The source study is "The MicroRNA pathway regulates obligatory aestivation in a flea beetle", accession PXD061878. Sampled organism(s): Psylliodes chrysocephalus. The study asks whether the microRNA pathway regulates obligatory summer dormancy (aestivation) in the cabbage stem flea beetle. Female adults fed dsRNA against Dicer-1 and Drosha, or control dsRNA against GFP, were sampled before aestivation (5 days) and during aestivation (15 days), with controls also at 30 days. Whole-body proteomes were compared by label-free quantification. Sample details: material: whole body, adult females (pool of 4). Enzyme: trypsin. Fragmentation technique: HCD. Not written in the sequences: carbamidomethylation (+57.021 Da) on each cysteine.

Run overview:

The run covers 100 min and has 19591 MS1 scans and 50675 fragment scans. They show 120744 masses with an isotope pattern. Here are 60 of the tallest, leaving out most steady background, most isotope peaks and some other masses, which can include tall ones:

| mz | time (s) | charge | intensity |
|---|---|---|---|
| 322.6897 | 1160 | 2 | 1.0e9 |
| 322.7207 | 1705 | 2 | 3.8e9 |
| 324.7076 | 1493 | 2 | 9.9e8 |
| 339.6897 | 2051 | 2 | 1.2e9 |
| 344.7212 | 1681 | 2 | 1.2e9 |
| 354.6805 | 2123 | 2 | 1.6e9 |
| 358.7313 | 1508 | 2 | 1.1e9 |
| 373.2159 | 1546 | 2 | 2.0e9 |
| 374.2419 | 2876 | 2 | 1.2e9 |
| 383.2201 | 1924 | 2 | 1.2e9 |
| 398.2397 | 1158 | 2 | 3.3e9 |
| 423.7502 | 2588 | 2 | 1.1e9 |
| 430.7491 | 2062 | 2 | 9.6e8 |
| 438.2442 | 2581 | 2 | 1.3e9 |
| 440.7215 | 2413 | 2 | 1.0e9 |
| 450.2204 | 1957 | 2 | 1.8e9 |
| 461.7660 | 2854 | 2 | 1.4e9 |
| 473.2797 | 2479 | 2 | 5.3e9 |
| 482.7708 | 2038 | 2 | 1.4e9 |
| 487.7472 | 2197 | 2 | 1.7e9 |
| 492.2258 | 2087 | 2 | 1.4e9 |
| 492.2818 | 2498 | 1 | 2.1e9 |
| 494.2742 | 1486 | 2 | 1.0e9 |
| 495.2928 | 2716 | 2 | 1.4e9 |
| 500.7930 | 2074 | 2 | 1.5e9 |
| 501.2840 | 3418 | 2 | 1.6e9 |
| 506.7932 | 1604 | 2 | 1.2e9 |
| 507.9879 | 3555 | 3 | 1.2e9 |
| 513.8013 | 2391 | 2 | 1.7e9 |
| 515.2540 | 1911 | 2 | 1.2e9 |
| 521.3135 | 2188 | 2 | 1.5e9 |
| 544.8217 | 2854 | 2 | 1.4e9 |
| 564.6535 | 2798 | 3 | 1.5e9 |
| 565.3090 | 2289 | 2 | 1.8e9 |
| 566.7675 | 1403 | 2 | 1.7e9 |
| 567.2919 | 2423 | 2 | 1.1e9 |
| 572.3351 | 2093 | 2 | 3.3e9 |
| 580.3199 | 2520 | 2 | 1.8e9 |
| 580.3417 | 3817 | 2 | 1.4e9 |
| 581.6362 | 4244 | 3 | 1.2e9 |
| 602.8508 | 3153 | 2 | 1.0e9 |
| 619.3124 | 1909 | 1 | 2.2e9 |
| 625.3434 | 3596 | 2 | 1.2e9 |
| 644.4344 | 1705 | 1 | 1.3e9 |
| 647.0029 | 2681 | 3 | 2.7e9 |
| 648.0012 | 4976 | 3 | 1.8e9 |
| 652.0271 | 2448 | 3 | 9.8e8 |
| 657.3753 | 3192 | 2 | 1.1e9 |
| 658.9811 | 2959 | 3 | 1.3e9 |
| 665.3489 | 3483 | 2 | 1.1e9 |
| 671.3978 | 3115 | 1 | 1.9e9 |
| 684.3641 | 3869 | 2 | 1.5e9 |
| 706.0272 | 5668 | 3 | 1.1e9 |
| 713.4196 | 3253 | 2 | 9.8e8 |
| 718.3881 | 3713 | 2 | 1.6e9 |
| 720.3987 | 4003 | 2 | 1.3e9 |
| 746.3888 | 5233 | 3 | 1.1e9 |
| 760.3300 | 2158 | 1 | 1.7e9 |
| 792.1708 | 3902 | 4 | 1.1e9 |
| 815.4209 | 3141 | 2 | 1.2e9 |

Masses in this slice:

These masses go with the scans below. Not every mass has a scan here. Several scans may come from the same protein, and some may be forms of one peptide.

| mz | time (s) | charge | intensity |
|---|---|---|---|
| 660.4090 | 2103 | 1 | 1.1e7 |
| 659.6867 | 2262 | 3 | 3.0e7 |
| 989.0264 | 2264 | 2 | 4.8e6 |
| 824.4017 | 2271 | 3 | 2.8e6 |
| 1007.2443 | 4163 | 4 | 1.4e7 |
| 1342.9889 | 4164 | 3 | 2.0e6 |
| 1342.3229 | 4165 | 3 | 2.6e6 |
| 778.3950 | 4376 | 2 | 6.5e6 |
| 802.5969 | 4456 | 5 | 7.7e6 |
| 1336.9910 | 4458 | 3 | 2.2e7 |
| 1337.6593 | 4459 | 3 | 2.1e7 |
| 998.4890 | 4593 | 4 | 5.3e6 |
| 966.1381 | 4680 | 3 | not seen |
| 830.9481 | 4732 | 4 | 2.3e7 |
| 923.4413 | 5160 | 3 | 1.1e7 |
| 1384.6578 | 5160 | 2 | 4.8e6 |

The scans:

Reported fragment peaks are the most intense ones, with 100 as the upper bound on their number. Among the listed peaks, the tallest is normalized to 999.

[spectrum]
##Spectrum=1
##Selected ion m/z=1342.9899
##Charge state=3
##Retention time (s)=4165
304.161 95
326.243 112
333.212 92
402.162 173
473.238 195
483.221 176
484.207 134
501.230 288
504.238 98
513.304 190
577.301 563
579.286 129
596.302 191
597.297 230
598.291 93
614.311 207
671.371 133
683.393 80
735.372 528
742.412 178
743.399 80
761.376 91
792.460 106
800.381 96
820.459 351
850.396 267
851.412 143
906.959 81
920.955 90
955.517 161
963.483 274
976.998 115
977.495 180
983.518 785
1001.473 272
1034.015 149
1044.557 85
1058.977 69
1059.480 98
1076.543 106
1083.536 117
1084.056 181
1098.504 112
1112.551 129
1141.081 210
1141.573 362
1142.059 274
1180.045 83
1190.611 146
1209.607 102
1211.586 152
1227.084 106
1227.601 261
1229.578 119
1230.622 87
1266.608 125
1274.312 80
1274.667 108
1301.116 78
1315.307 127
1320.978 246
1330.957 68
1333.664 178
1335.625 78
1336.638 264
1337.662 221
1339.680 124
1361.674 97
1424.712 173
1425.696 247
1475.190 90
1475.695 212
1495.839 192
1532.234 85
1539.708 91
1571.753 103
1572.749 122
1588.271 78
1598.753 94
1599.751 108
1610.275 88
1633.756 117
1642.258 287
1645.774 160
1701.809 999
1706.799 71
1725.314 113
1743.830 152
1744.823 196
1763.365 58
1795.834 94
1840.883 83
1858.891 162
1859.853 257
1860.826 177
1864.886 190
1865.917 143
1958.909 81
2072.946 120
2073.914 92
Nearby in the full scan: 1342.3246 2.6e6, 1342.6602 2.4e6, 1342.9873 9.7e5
Putative peptide: TENGVLKPGTDKEN(+0.98)DQLLNVDGDFSFNLLDGTPM(+15.99)SVK as its M+2 isotope
Confidence: strong, 90%
Ions assigned: 333.212 (y3) | 402.162 (b4) | 473.238 (y9-H2O++) | 483.221 (b5-H2O) | 484.207 (b5-NH3) | 501.230 (b5) | 513.304 (y5-CH4SO) | 577.301 (y5) | 596.302 (b6-H2O) | 597.297 (b6-NH3) | 614.311 (b6) | 671.371 (y7-CH4SO) | 735.372 (y7) | 742.412 (b7) | 800.381 (b15++) | 850.396 (y8) | 920.955 (b17++) | 963.483 (y9) | 977.495 (b18++) | 1084.056 (b20++) | 1112.551 (b11) | 1141.573 (b21++) | 1190.611 (y11) | 1227.601 (b23++) | 1301.116 (b24++) | 1320.978 (parent-CH4SO+++) | 1335.625 (b25-H2O++) | 1336.638 (parent-NH3+++) | 1337.662 (y12) | 1424.712 (y13) | 1475.190 (b27++) | 1475.695 (b27++ iso1) | 1571.753 (y14) | 1572.749 (y14 iso1) | 1588.271 (b29++) | 1599.751 (b15) | 1610.275 (y30-CH4SO++) | 1633.756 (y30-NH3++) | 1642.258 (y30++) | 1645.774 (b30++) | 1743.830 (y16) | 1744.823 (y16 iso1) | 1840.883 (b17)

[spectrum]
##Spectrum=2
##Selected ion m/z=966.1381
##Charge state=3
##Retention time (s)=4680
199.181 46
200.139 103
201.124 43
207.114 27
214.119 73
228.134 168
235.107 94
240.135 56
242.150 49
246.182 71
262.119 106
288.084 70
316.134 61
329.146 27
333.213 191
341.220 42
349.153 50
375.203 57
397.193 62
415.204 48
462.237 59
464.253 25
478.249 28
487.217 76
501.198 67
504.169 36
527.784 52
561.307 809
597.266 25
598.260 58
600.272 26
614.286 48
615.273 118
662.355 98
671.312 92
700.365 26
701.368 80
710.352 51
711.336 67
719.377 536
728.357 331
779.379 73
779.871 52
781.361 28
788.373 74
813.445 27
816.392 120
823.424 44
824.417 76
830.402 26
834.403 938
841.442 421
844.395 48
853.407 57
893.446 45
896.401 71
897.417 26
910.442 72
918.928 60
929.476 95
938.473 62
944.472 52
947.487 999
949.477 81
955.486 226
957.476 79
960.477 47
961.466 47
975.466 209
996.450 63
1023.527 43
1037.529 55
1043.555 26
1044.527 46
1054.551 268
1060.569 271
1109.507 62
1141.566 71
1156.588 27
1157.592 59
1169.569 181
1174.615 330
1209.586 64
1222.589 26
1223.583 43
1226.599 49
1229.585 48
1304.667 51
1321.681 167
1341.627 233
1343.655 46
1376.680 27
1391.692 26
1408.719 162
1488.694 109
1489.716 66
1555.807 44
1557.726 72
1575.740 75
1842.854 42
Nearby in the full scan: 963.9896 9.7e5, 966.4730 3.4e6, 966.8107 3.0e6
Putative peptide: KENDQLLNVDGDFSFNLLDGTPMSVK
Confidence: very strong, 99%
Ions assigned: 200.139 (LN-CO internal) | 214.119 (NV internal) | 228.134 (LN internal) | 235.107 (b4-H2O++) | 240.135 (b2-H2O) | 242.150 (QL internal) | 246.182 (y2) | 262.119 (FN internal) | 288.084 (DGD internal) | 316.134 (PMS internal) | 329.146 (NVD internal) | 333.213 (y3) | 341.220 (LLN internal) | 349.153 (SFN internal) | 375.203 (FNL internal) | 415.204 (PMSV internal) | 462.237 (SFNL internal) | 464.253 (y4) | 478.249 (b8++) | 487.217 (b4) | 527.784 (b9++) | 561.307 (y5) | 597.266 (b5-H2O) | 615.273 (b5) | 662.355 (y6) | 671.312 (b12++) | 700.365 (a6) | 701.368 (y7-H2O) | 710.352 (b6-H2O) | 711.336 (b6-NH3) | 719.377 (y7) | 728.357 (b6) | 788.373 (b14++) | 813.445 (a7) | 816.392 (y8-H2O) | 823.424 (b7-H2O) | 824.417 (b7-NH3) | 834.403 (y8) | 841.442 (b7) | 918.928 (b16++) | 929.476 (y9-H2O) | 947.487 (y9) | 955.486 (b8) | 975.466 (b17++) | 1037.529 (b9-NH3) | 1043.555 (y10-NH3) | 1054.551 (b9) | 1060.569 (y10) | 1109.507 (b20-NH3++) | 1141.566 (y21++) | 1157.592 (y11-NH3) | 1169.569 (b10) | 1174.615 (y11) | 1209.586 (b11-NH3) | 1226.599 (b11) | 1304.667 (y12-NH3) | 1321.681 (y12) | 1341.627 (b12) | 1391.692 (y13-NH3) | 1408.719 (y13) | 1488.694 (b13) | 1557.726 (b14-H2O) | 1575.740 (b14) | 1842.854 (y17)

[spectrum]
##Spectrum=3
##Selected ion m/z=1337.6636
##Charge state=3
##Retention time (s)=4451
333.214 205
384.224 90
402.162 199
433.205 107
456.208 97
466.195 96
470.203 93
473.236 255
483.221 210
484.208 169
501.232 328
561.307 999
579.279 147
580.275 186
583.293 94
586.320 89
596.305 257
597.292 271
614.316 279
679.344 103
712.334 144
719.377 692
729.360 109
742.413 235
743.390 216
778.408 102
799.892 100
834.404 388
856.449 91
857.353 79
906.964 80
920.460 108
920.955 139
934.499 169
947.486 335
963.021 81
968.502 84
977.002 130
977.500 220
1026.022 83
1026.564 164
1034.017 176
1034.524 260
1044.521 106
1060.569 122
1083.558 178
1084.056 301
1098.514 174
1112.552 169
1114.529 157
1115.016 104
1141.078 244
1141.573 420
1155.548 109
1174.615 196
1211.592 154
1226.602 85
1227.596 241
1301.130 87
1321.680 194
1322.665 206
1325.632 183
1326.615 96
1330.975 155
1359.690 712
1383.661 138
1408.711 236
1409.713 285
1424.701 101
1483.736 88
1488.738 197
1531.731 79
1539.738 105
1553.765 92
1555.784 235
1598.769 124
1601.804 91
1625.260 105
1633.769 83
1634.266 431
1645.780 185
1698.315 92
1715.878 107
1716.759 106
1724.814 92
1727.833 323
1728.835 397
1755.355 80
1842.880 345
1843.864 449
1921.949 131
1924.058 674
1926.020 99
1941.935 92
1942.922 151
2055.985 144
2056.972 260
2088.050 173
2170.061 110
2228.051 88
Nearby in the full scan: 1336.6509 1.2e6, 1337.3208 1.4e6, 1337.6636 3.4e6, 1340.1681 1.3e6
Putative peptide: TENGVLKPGTDKENDQLLN(+0.98)VDGDFSFNLLDGTPMSVK as its M+2 isotope
Confidence: strong, 85%
Ions assigned: 333.214 (y3) | 384.224 (NGVL internal) | 402.162 (b4) | 473.236 (a5) | 483.221 (b5-H2O) | 484.208 (b5-NH3) | 501.232 (b5) | 561.307 (y5) | 586.320 (a6) | 596.305 (b6-H2O) | 597.292 (b6-NH3) | 614.316 (b6) | 719.377 (y7) | 742.413 (b7) | 778.408 (y14++) | 799.892 (b15++) | 834.404 (y8) | 920.460 (b17++) | 920.955 (b17++ iso1) | 947.486 (y9) | 968.502 (b18-NH3++) | 977.002 (b18++) | 977.500 (b18++ iso1) | 1034.524 (b19++) | 1060.569 (y10) | 1084.056 (b20++) | 1112.552 (b11) | 1141.573 (b21++) | 1174.615 (y11) | 1227.596 (b23++) | 1301.130 (b24++) | 1321.680 (y12) | 1330.975 (parent-H2O+++) | 1408.711 (y13) | 1409.713 (y13 iso1) | 1483.736 (b14) | 1531.731 (b28++) | 1555.784 (y14) | 1598.769 (b15) | 1625.260 (y30-H2O++) | 1634.266 (y30++) | 1645.780 (b30++) | 1698.315 (y31++) | 1724.814 (b32++) | 1727.833 (y16) | 1728.835 (y16 iso1) | 1842.880 (y17) | 1941.935 (y18) | 1942.922 (y18 iso1) | 2056.972 (y19) | 2170.061 (y20)

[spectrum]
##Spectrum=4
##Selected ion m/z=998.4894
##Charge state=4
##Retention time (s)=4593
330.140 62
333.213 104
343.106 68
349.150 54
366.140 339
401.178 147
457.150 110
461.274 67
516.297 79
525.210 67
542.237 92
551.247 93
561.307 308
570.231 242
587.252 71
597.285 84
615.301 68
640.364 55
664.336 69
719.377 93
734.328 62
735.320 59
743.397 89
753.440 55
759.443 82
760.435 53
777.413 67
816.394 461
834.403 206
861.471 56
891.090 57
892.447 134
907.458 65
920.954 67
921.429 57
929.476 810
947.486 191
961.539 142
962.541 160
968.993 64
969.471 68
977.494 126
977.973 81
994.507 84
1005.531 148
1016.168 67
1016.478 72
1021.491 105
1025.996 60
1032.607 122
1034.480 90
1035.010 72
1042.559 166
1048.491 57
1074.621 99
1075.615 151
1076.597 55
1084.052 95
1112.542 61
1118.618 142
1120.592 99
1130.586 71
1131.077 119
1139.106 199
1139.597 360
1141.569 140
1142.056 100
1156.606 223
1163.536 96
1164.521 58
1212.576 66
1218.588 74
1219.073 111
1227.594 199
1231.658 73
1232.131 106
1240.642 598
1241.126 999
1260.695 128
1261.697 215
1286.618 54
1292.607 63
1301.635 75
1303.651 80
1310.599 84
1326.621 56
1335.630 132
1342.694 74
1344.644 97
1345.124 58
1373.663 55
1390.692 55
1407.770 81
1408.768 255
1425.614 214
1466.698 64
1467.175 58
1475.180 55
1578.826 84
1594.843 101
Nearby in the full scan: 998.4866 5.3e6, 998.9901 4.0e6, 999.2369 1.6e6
Putative peptide: no confident match

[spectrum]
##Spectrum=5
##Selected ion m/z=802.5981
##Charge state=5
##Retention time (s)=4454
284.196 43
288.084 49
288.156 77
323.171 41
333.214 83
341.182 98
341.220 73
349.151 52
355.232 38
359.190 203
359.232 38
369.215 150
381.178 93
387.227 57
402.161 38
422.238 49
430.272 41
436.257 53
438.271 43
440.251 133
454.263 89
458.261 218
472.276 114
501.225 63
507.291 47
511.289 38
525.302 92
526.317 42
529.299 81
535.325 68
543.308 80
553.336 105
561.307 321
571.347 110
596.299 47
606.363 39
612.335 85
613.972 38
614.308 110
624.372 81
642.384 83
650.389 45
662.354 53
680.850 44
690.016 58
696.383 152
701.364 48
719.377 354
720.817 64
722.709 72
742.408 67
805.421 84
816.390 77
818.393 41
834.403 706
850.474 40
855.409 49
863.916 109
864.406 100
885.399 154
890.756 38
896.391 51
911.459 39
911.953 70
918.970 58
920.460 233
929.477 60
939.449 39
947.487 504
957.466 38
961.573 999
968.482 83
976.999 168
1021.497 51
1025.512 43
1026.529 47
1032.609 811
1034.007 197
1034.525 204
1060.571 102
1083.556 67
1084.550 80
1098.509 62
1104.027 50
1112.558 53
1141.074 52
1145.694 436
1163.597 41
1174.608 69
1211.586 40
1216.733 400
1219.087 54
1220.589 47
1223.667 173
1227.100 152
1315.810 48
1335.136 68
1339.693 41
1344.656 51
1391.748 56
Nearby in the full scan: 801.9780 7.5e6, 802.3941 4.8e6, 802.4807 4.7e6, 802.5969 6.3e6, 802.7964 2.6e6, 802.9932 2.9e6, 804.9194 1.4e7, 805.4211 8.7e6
Putative peptide: TENGVLKPGTDKENDQLLNVDGDFSFNLLDGTPMSVK as its M+1 isotope
Confidence: very strong, 99%
Ions assigned: 288.084 (DGD internal) | 323.171 (y6-NH3++) | 333.214 (y3) | 341.220 (LLN internal) | 349.151 (SFN internal) | 355.232 (QLL internal) | 402.161 (b4) | 501.225 (b5) | 561.307 (y5) | 596.299 (b6-H2O) | 613.972 (b17+++) | 614.308 (b6) | 662.354 (y6) | 701.364 (y7-H2O) | 719.377 (y7) | 722.709 (b20+++) | 742.408 (b7) | 816.390 (y8-H2O) | 818.393 (b23+++) | 834.403 (y8) | 855.409 (b16-NH3++) | 863.916 (b16++) | 911.459 (b17-H2O++) | 911.953 (b17-NH3++) | 920.460 (b17++) | 929.477 (y9-H2O) | 947.487 (y9) | 968.482 (b18-NH3++) | 976.999 (b18++) | 1025.512 (b19-NH3++) | 1060.571 (y10) | 1083.556 (b20++) | 1112.558 (b11) | 1141.074 (b21++) | 1174.608 (y11) | 1227.100 (b23++) | 1335.136 (b25-H2O++)

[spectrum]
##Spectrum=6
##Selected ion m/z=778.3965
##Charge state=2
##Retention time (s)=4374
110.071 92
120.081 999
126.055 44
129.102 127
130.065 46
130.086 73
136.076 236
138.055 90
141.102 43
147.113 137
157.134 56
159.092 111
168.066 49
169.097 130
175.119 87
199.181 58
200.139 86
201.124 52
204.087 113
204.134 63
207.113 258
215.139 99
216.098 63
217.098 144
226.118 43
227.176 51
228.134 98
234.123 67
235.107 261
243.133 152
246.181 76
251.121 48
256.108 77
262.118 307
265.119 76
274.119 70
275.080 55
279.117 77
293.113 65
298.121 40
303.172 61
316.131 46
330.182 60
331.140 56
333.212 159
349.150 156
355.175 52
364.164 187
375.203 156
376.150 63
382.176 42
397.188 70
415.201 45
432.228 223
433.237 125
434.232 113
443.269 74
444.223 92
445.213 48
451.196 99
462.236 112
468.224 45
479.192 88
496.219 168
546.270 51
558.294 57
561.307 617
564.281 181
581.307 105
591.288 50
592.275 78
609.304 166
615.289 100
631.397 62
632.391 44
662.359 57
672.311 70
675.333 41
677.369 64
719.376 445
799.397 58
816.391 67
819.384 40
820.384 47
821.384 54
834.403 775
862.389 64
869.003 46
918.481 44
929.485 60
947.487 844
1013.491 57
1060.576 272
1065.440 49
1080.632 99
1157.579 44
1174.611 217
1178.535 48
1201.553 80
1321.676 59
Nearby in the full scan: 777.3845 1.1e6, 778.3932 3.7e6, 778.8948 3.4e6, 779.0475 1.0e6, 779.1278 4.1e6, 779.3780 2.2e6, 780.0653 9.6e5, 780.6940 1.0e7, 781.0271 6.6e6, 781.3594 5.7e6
Against scan 2, this peptide measures about 1340.61 Da lighter. Recurring here: scan 2's y5, y6, y7, y8, y9, y10, y11 and y12.
Putative peptide: FSFNLLDGTPMSVK
Confidence: very strong, 99%
Ions assigned: 120.081 (imm(F)) | 129.102 (y1-H2O) | 130.086 (y1-NH3) | 147.113 (y1) | 199.181 (LL-CO internal) | 200.139 (NL-CO internal) | 207.113 (a2) | 217.098 (b2-H2O) | 227.176 (LL internal) | 228.134 (NL internal) | 234.123 (FN-CO internal) | 235.107 (b2) | 246.181 (y2) | 262.118 (FN internal) | 298.121 (PMS-H2O internal) | 316.131 (PMS internal) | 331.140 (SFN-H2O internal) | 333.212 (y3) | 349.150 (SFN internal) | 364.164 (b3-H2O) | 375.203 (FNL internal) | 382.176 (b3) | 415.201 (PMSV internal) | 462.236 (SFNL internal) | 468.224 (a4) | 479.192 (b4-NH3) | 496.219 (b4) | 561.307 (y5) | 581.307 (a5) | 591.288 (b5-H2O) | 592.275 (b5-NH3) | 609.304 (b5) | 662.359 (y6) | 719.376 (y7) | 816.391 (y8-H2O) | 820.384 (b7-NH3) | 834.403 (y8) | 929.485 (y9-H2O) | 947.487 (y9) | 1060.576 (y10) | 1157.579 (y11-NH3) | 1174.611 (y11) | 1321.676 (y12)

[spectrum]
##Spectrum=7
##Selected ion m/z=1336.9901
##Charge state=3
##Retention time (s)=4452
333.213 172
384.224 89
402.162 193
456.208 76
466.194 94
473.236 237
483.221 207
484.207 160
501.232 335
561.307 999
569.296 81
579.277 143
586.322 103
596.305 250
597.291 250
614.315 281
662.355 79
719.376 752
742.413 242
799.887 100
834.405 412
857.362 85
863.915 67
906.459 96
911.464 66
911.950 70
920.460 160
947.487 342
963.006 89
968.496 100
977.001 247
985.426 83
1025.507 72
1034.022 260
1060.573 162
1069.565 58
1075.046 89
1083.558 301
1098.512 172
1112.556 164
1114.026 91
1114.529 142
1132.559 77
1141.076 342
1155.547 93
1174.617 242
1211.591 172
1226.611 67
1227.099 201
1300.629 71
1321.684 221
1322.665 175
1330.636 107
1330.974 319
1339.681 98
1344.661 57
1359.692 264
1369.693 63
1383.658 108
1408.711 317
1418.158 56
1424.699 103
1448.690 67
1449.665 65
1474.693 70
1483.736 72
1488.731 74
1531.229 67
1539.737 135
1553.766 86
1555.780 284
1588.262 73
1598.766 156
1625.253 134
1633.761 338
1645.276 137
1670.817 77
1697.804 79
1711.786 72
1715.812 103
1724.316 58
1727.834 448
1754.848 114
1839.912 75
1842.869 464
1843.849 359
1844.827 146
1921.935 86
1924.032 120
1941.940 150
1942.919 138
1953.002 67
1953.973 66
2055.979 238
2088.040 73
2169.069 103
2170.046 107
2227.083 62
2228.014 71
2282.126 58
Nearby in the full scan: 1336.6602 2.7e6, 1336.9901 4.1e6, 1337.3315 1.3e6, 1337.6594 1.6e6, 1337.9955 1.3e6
Putative peptide: TENGVLKPGTDKENDQLLNVDGDFSFNLLDGTPMSVK as its M+1 isotope
Confidence: very strong, 99%
Ions assigned: 333.213 (y3) | 384.224 (NGVL internal) | 402.162 (b4) | 473.236 (a5) | 483.221 (b5-H2O) | 484.207 (b5-NH3) | 501.232 (b5) | 561.307 (y5) | 586.322 (a6) | 596.305 (b6-H2O) | 597.291 (b6-NH3) | 614.315 (b6) | 662.355 (y6) | 719.376 (y7) | 742.413 (b7) | 799.887 (b15++) | 834.405 (y8) | 863.915 (b16++) | 911.464 (b17-H2O++) | 911.950 (b17-NH3++) | 920.460 (b17++) | 947.487 (y9) | 968.496 (b18-NH3++) | 977.001 (b18++) | 1025.507 (b19-NH3++) | 1034.022 (b19++) | 1060.573 (y10) | 1075.046 (b20-NH3++) | 1083.558 (b20++) | 1112.556 (b11) | 1132.559 (b21-NH3++) | 1141.076 (b21++) | 1174.617 (y11) | 1227.099 (b23++) | 1300.629 (b24++) | 1321.684 (y12) | 1330.636 (parent-H2O+++) | 1330.974 (parent-NH3+++) | 1369.693 (b13) | 1408.711 (y13) | 1448.690 (y26++) | 1474.693 (b27++) | 1483.736 (b14) | 1531.229 (b28++) | 1555.780 (y14) | 1598.766 (b15) | 1625.253 (y30-NH3++) | 1633.761 (y30++) | 1645.276 (b30++) | 1670.817 (y15) | 1697.804 (y31++) | 1715.812 (b32-NH3++) | 1724.316 (b32++) | 1727.834 (y16) | 1839.912 (b17) | 1842.869 (y17) | 1941.940 (y18) | 1953.002 (b18) | 1953.973 (y36++) | 2055.979 (y19) | 2169.069 (y20) | 2282.126 (y21)

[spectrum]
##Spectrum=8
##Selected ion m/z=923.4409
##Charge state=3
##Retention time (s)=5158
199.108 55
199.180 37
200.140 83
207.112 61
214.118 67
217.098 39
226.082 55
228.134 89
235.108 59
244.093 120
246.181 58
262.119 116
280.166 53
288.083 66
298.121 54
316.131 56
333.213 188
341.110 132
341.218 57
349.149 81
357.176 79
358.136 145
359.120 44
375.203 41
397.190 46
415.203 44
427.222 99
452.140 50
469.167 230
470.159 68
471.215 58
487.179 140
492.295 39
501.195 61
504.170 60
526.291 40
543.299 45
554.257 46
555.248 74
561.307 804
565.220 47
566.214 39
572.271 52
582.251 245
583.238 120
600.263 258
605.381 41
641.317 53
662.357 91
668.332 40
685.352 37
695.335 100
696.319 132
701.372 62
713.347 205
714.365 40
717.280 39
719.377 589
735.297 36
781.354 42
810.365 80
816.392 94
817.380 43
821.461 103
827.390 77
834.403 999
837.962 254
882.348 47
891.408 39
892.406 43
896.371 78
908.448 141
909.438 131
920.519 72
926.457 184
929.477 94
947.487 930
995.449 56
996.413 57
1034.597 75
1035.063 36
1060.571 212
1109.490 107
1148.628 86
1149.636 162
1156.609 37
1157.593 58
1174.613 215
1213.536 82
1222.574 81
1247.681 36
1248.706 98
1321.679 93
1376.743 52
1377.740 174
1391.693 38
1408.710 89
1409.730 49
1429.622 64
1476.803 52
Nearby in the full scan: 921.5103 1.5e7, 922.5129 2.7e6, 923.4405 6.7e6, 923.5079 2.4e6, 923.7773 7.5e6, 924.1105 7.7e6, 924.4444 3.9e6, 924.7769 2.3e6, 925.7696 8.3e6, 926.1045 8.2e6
Against scan 2, the neutral mass is about 128.09 Da lighter. The peaks in common include that scan's y6, y7, y8, y9, y10, y11, y12 and y13. Shifted by that mass: scan 2's b4 to 359.120 (b3 here), b5 to 487.179 (b4 here), b6 to 600.263 (b5 here), b7 to 713.347 (b6 here), b8 to 827.390 (b7 here).
Putative peptide: ENDQLLNVDGDFSFNLLDGTPMSVK
Confidence: very strong, 99%
Ions assigned: 199.108 (TP internal) | 200.140 (LN-CO internal) | 207.112 (FS-CO internal) | 214.118 (NV internal) | 217.098 (FS-H2O internal) | 226.082 (b2-H2O) | 228.134 (LN internal) | 235.108 (FS internal) | 244.093 (b2) | 246.181 (y2) | 262.119 (FN internal) | 288.083 (DGD internal) | 298.121 (PMS-H2O internal) | 316.131 (PMS internal) | 333.213 (y3) | 341.110 (b3-H2O) | 341.218 (LLN internal) | 349.149 (SFN internal) | 357.176 (DQL internal) | 358.136 (NDQ internal) | 359.120 (b3) | 375.203 (FNL internal) | 415.203 (PMSV internal) | 469.167 (b4-H2O) | 487.179 (b4) | 543.299 (y5-H2O) | 561.307 (y5) | 572.271 (a5) | 582.251 (b5-H2O) | 583.238 (b5-NH3) | 600.263 (b5) | 662.357 (y6) | 685.352 (a6) | 695.335 (b6-H2O) | 696.319 (b6-NH3) | 701.372 (y7-H2O) | 713.347 (b6) | 719.377 (y7) | 810.365 (b7-NH3) | 816.392 (y8-H2O) | 817.380 (y8-NH3) | 827.390 (b7) | 834.403 (y8) | 908.448 (b8-H2O) | 909.438 (b8-NH3) | 926.457 (b8) | 929.477 (y9-H2O) | 947.487 (y9) | 1060.571 (y10) | 1156.609 (y11-H2O) | 1157.593 (y11-NH3) | 1174.613 (y11) | 1213.536 (b11) | 1321.679 (y12) | 1391.693 (y13-NH3) | 1408.710 (y13) | 1429.622 (b13-H2O)

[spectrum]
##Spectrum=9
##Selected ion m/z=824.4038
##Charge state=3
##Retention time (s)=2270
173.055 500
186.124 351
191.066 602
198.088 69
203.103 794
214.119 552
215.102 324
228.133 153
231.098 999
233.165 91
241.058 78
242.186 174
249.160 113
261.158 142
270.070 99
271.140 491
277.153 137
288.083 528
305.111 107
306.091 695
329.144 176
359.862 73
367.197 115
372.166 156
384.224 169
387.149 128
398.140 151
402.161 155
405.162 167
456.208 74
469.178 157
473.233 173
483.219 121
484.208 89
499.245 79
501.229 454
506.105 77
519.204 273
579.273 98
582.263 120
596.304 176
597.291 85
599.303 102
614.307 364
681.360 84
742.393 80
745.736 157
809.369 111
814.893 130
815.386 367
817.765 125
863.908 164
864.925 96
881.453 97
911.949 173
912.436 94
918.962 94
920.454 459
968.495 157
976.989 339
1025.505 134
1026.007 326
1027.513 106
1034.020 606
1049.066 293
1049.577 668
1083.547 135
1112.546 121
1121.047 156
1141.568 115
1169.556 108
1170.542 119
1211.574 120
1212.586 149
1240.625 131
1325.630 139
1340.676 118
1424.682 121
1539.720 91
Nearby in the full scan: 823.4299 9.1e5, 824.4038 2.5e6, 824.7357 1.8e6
Putative peptide: TENGVLKPGTDKENDQLLNVDGD
Confidence: very strong, 99%
Ions assigned: 173.055 (y2-H2O) | 186.124 (NV-CO internal) | 191.066 (y2) | 203.103 (a2) | 214.119 (NV internal) | 215.102 (VD internal) | 228.133 (LN internal) | 231.098 (b2) | 242.186 (LK internal) | 271.140 (NGV internal) | 288.083 (y3-H2O) | 306.091 (y3) | 329.144 (NVD internal) | 384.224 (NGVL internal) | 387.149 (y4-H2O) | 402.161 (b4) | 405.162 (y4) | 473.233 (a5) | 483.219 (b5-H2O) | 484.208 (b5-NH3) | 499.245 (PGTDK internal) | 501.229 (b5) | 519.204 (y5) | 596.304 (b6-H2O) | 597.291 (b6-NH3) | 614.307 (b6) | 863.908 (b16++) | 911.949 (b17-NH3++) | 920.454 (b17++) | 968.495 (b18-NH3++) | 976.989 (b18++) | 1025.505 (b19-NH3++) | 1026.007 (b19-NH3++ iso1) | 1034.020 (b19++) | 1083.547 (b20++) | 1112.546 (b11) | 1121.047 (y21++)

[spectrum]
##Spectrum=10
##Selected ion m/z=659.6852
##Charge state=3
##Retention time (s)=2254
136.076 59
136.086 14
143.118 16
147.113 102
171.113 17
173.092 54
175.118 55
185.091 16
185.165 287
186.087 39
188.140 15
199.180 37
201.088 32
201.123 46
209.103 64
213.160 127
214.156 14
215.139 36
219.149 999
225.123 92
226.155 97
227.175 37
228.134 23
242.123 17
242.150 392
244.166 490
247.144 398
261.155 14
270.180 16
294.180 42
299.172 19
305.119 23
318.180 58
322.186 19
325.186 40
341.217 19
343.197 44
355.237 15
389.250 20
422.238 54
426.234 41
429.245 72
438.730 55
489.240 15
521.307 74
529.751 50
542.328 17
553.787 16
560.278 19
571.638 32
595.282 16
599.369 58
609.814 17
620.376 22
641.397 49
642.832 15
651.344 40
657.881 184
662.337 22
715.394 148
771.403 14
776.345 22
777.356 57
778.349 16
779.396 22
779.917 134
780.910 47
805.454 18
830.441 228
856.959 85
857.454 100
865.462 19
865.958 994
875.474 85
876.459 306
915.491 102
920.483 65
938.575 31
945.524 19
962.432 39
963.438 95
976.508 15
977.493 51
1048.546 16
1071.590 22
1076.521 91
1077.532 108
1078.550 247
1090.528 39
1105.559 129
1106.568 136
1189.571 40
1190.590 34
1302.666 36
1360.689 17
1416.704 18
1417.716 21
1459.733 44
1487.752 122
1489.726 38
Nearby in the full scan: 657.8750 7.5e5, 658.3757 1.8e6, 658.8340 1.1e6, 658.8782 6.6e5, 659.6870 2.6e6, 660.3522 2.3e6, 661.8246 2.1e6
Putative peptide: FVATEN(+0.98)GYRPTVVIGQPK
Confidence: very strong, 99%
Ions assigned: 136.076 (imm(Y)) | 143.118 (VA-CO internal) | 147.113 (y1) | 171.113 (VA internal) | 173.092 (AT internal) | 185.165 (VI-CO internal) | 186.087 (GQ internal) | 201.123 (TV internal) | 213.160 (VI internal) | 219.149 (a2) | 226.155 (y2-H2O) | 244.166 (y2) | 247.144 (b2) | 270.180 (VIG internal) | 299.172 (IGQ internal) | 318.180 (b3) | 429.245 (y4) | 542.328 (y5) | 641.397 (y6) | 657.881 (y12++) | 715.394 (y13++) | 771.403 (y14-NH3++) | 779.917 (y14++) | 830.441 (y15++) | 856.959 (y16-H2O++) | 857.454 (y16-H2O++ iso1) | 865.958 (y16++) | 915.491 (y17++) | 938.575 (y9) | 1417.716 (b13-H2O)

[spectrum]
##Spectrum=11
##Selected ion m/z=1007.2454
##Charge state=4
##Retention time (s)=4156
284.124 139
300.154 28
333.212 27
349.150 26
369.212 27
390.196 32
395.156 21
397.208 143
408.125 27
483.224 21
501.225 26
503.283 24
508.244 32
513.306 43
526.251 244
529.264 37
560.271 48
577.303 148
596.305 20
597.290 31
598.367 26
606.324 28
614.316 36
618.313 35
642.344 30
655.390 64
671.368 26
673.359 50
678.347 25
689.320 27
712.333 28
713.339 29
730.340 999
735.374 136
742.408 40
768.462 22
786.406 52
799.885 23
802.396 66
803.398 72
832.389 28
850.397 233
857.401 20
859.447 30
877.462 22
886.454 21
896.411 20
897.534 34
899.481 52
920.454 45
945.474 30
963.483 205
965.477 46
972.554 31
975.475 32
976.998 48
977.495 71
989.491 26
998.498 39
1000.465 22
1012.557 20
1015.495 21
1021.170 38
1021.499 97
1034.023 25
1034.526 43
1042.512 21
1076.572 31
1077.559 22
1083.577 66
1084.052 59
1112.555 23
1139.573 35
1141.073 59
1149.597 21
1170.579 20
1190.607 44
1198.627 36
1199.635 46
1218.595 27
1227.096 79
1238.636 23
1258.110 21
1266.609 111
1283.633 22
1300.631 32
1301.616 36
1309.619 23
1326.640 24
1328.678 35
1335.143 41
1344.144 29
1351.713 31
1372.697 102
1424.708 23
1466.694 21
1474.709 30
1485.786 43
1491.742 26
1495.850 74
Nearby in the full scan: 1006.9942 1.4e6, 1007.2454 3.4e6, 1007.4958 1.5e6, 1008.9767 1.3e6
Putative peptide: TENGVLKPGTDKENDQLLNVDGDFSFNLLDGTPM(+15.99)SVK as its M+2 isotope
Confidence: very strong, 98%
Ions assigned: 333.212 (y3) | 349.150 (SFN internal) | 483.224 (b5-H2O) | 501.225 (b5) | 513.306 (y5-CH4SO) | 560.271 (y5-NH3) | 577.303 (y5) | 596.305 (b6-H2O) | 597.290 (b6-NH3) | 614.316 (b6) | 671.368 (y7-CH4SO) | 678.347 (y6) | 735.374 (y7) | 742.408 (b7) | 799.885 (b15++) | 832.389 (y8-H2O) | 850.397 (y8) | 899.481 (y9-CH4SO) | 920.454 (b17++) | 945.474 (y9-H2O) | 963.483 (y9) | 976.998 (b18++) | 977.495 (b18++ iso1) | 1021.170 (b28+++) | 1021.499 (b28+++ iso1) | 1034.023 (b19++) | 1034.526 (b19++ iso1) | 1076.572 (y10) | 1112.555 (b11) | 1141.073 (b21++) | 1190.607 (y11) | 1218.595 (b23-NH3++) | 1227.096 (b23++) | 1300.631 (b24++) | 1335.143 (b25-H2O++) | 1344.144 (b25++) | 1424.708 (y13) | 1466.694 (b14-NH3) | 1474.709 (b27++)

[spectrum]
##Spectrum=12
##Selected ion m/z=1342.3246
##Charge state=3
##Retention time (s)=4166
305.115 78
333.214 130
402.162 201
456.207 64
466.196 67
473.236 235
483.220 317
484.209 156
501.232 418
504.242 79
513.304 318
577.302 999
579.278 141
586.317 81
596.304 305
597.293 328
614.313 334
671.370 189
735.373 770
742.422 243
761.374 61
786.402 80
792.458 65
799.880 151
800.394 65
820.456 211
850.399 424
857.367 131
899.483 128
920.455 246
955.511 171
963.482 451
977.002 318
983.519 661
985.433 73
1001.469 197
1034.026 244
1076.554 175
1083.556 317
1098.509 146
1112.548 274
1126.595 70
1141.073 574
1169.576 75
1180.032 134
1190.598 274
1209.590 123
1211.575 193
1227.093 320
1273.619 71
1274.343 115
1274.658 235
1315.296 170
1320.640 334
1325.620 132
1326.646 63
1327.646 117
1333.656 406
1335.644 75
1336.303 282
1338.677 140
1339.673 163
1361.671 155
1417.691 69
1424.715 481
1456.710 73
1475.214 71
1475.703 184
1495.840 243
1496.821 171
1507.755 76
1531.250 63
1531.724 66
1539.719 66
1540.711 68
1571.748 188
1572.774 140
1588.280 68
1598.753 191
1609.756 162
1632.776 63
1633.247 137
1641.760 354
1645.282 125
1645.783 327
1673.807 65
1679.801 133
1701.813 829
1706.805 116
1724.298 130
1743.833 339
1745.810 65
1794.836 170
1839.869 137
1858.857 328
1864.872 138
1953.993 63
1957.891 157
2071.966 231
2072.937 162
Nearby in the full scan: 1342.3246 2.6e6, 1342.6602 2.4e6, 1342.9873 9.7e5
Putative peptide: TENGVLKPGTDKENDQLLNVDGDFSFNLLDGTPM(+15.99)SVK as its M+1 isotope
Confidence: very strong, 98%
Ions assigned: 333.214 (y3) | 402.162 (b4) | 473.236 (y9-H2O++) | 483.220 (b5-H2O) | 484.209 (b5-NH3) | 501.232 (b5) | 513.304 (y5-CH4SO) | 577.302 (y5) | 586.317 (a6) | 596.304 (b6-H2O) | 597.293 (b6-NH3) | 614.313 (b6) | 671.370 (y7-CH4SO) | 735.373 (y7) | 742.422 (b7) | 786.402 (y14++) | 799.880 (b15++) | 850.399 (y8) | 899.483 (y9-CH4SO) | 920.455 (b17++) | 963.482 (y9) | 977.002 (b18++) | 1034.026 (b19++) | 1076.554 (y10) | 1083.556 (b20++) | 1112.548 (b11) | 1141.073 (b21++) | 1169.576 (b22++) | 1190.598 (y11) | 1227.093 (b23++) | 1320.640 (y12-NH3) | 1335.644 (b25-NH3++) | 1336.303 (parent-NH3+++) | 1417.691 (b26++) | 1424.715 (y13) | 1456.710 (y26++) | 1531.250 (b28++) | 1571.748 (y14) | 1598.753 (b15) | 1632.776 (y30-H2O++) | 1633.247 (y30-NH3++) | 1641.760 (y30++) | 1645.282 (b30++) | 1645.783 (b30++ iso1) | 1673.807 (b31++) | 1724.298 (b32++) | 1743.833 (y16) | 1858.857 (y17) | 1957.891 (y18) | 2071.966 (y19)

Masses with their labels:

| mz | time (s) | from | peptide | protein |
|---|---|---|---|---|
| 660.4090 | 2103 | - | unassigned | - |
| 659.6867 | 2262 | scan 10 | FVATEN(+0.98)GYRPTVVIGQPK | Uncharacterized protein (A0A9P0CME9) |
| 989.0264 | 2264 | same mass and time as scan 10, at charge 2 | FVATEN(+0.98)GYRPTVVIGQPK | Uncharacterized protein (A0A9P0CME9) |
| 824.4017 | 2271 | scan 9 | TENGVLKPGTDKENDQLLNVDGD | Uncharacterized protein (A0A9P0CME9) |
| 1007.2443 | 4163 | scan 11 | TENGVLKPGTDKENDQLLNVDGDFSFNLLDGTPM(+15.99)SVK as its M+2 isotope | Uncharacterized protein (A0A9P0CME9) |
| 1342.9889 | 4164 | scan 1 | TENGVLKPGTDKEN(+0.98)DQLLNVDGDFSFNLLDGTPM(+15.99)SVK as its M+2 isotope | Uncharacterized protein (A0A9P0CME9) |
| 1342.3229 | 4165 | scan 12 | TENGVLKPGTDKENDQLLNVDGDFSFNLLDGTPM(+15.99)SVK as its M+1 isotope | Uncharacterized protein (A0A9P0CME9) |
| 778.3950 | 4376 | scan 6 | FSFNLLDGTPMSVK | Uncharacterized protein (A0A9P0CME9) |
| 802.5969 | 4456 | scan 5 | TENGVLKPGTDKENDQLLNVDGDFSFNLLDGTPMSVK as its M+1 isotope | Uncharacterized protein (A0A9P0CME9) |
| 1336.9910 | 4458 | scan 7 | TENGVLKPGTDKENDQLLNVDGDFSFNLLDGTPMSVK as its M+1 isotope | Uncharacterized protein (A0A9P0CME9) |
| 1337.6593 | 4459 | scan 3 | TENGVLKPGTDKENDQLLN(+0.98)VDGDFSFNLLDGTPMSVK as its M+2 isotope | Uncharacterized protein (A0A9P0CME9) |
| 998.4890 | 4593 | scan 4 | unassigned | - |
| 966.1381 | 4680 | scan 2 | KENDQLLNVDGDFSFNLLDGTPMSVK | Uncharacterized protein (A0A9P0CME9) |
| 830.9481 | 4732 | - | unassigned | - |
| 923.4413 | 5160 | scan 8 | ENDQLLNVDGDFSFNLLDGTPMSVK | Uncharacterized protein (A0A9P0CME9) |
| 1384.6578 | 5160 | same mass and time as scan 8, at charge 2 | ENDQLLNVDGDFSFNLLDGTPMSVK | Uncharacterized protein (A0A9P0CME9) |

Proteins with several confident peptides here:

- Scans 1, 2, 3, 5, 6, 7, 8, 9, 10, 11 and 12: 6 peptides of Uncharacterized protein (PSYICH_LOCUS6101, A0A9P0CME9). These scans cover residues 56-110 of its 114 residues.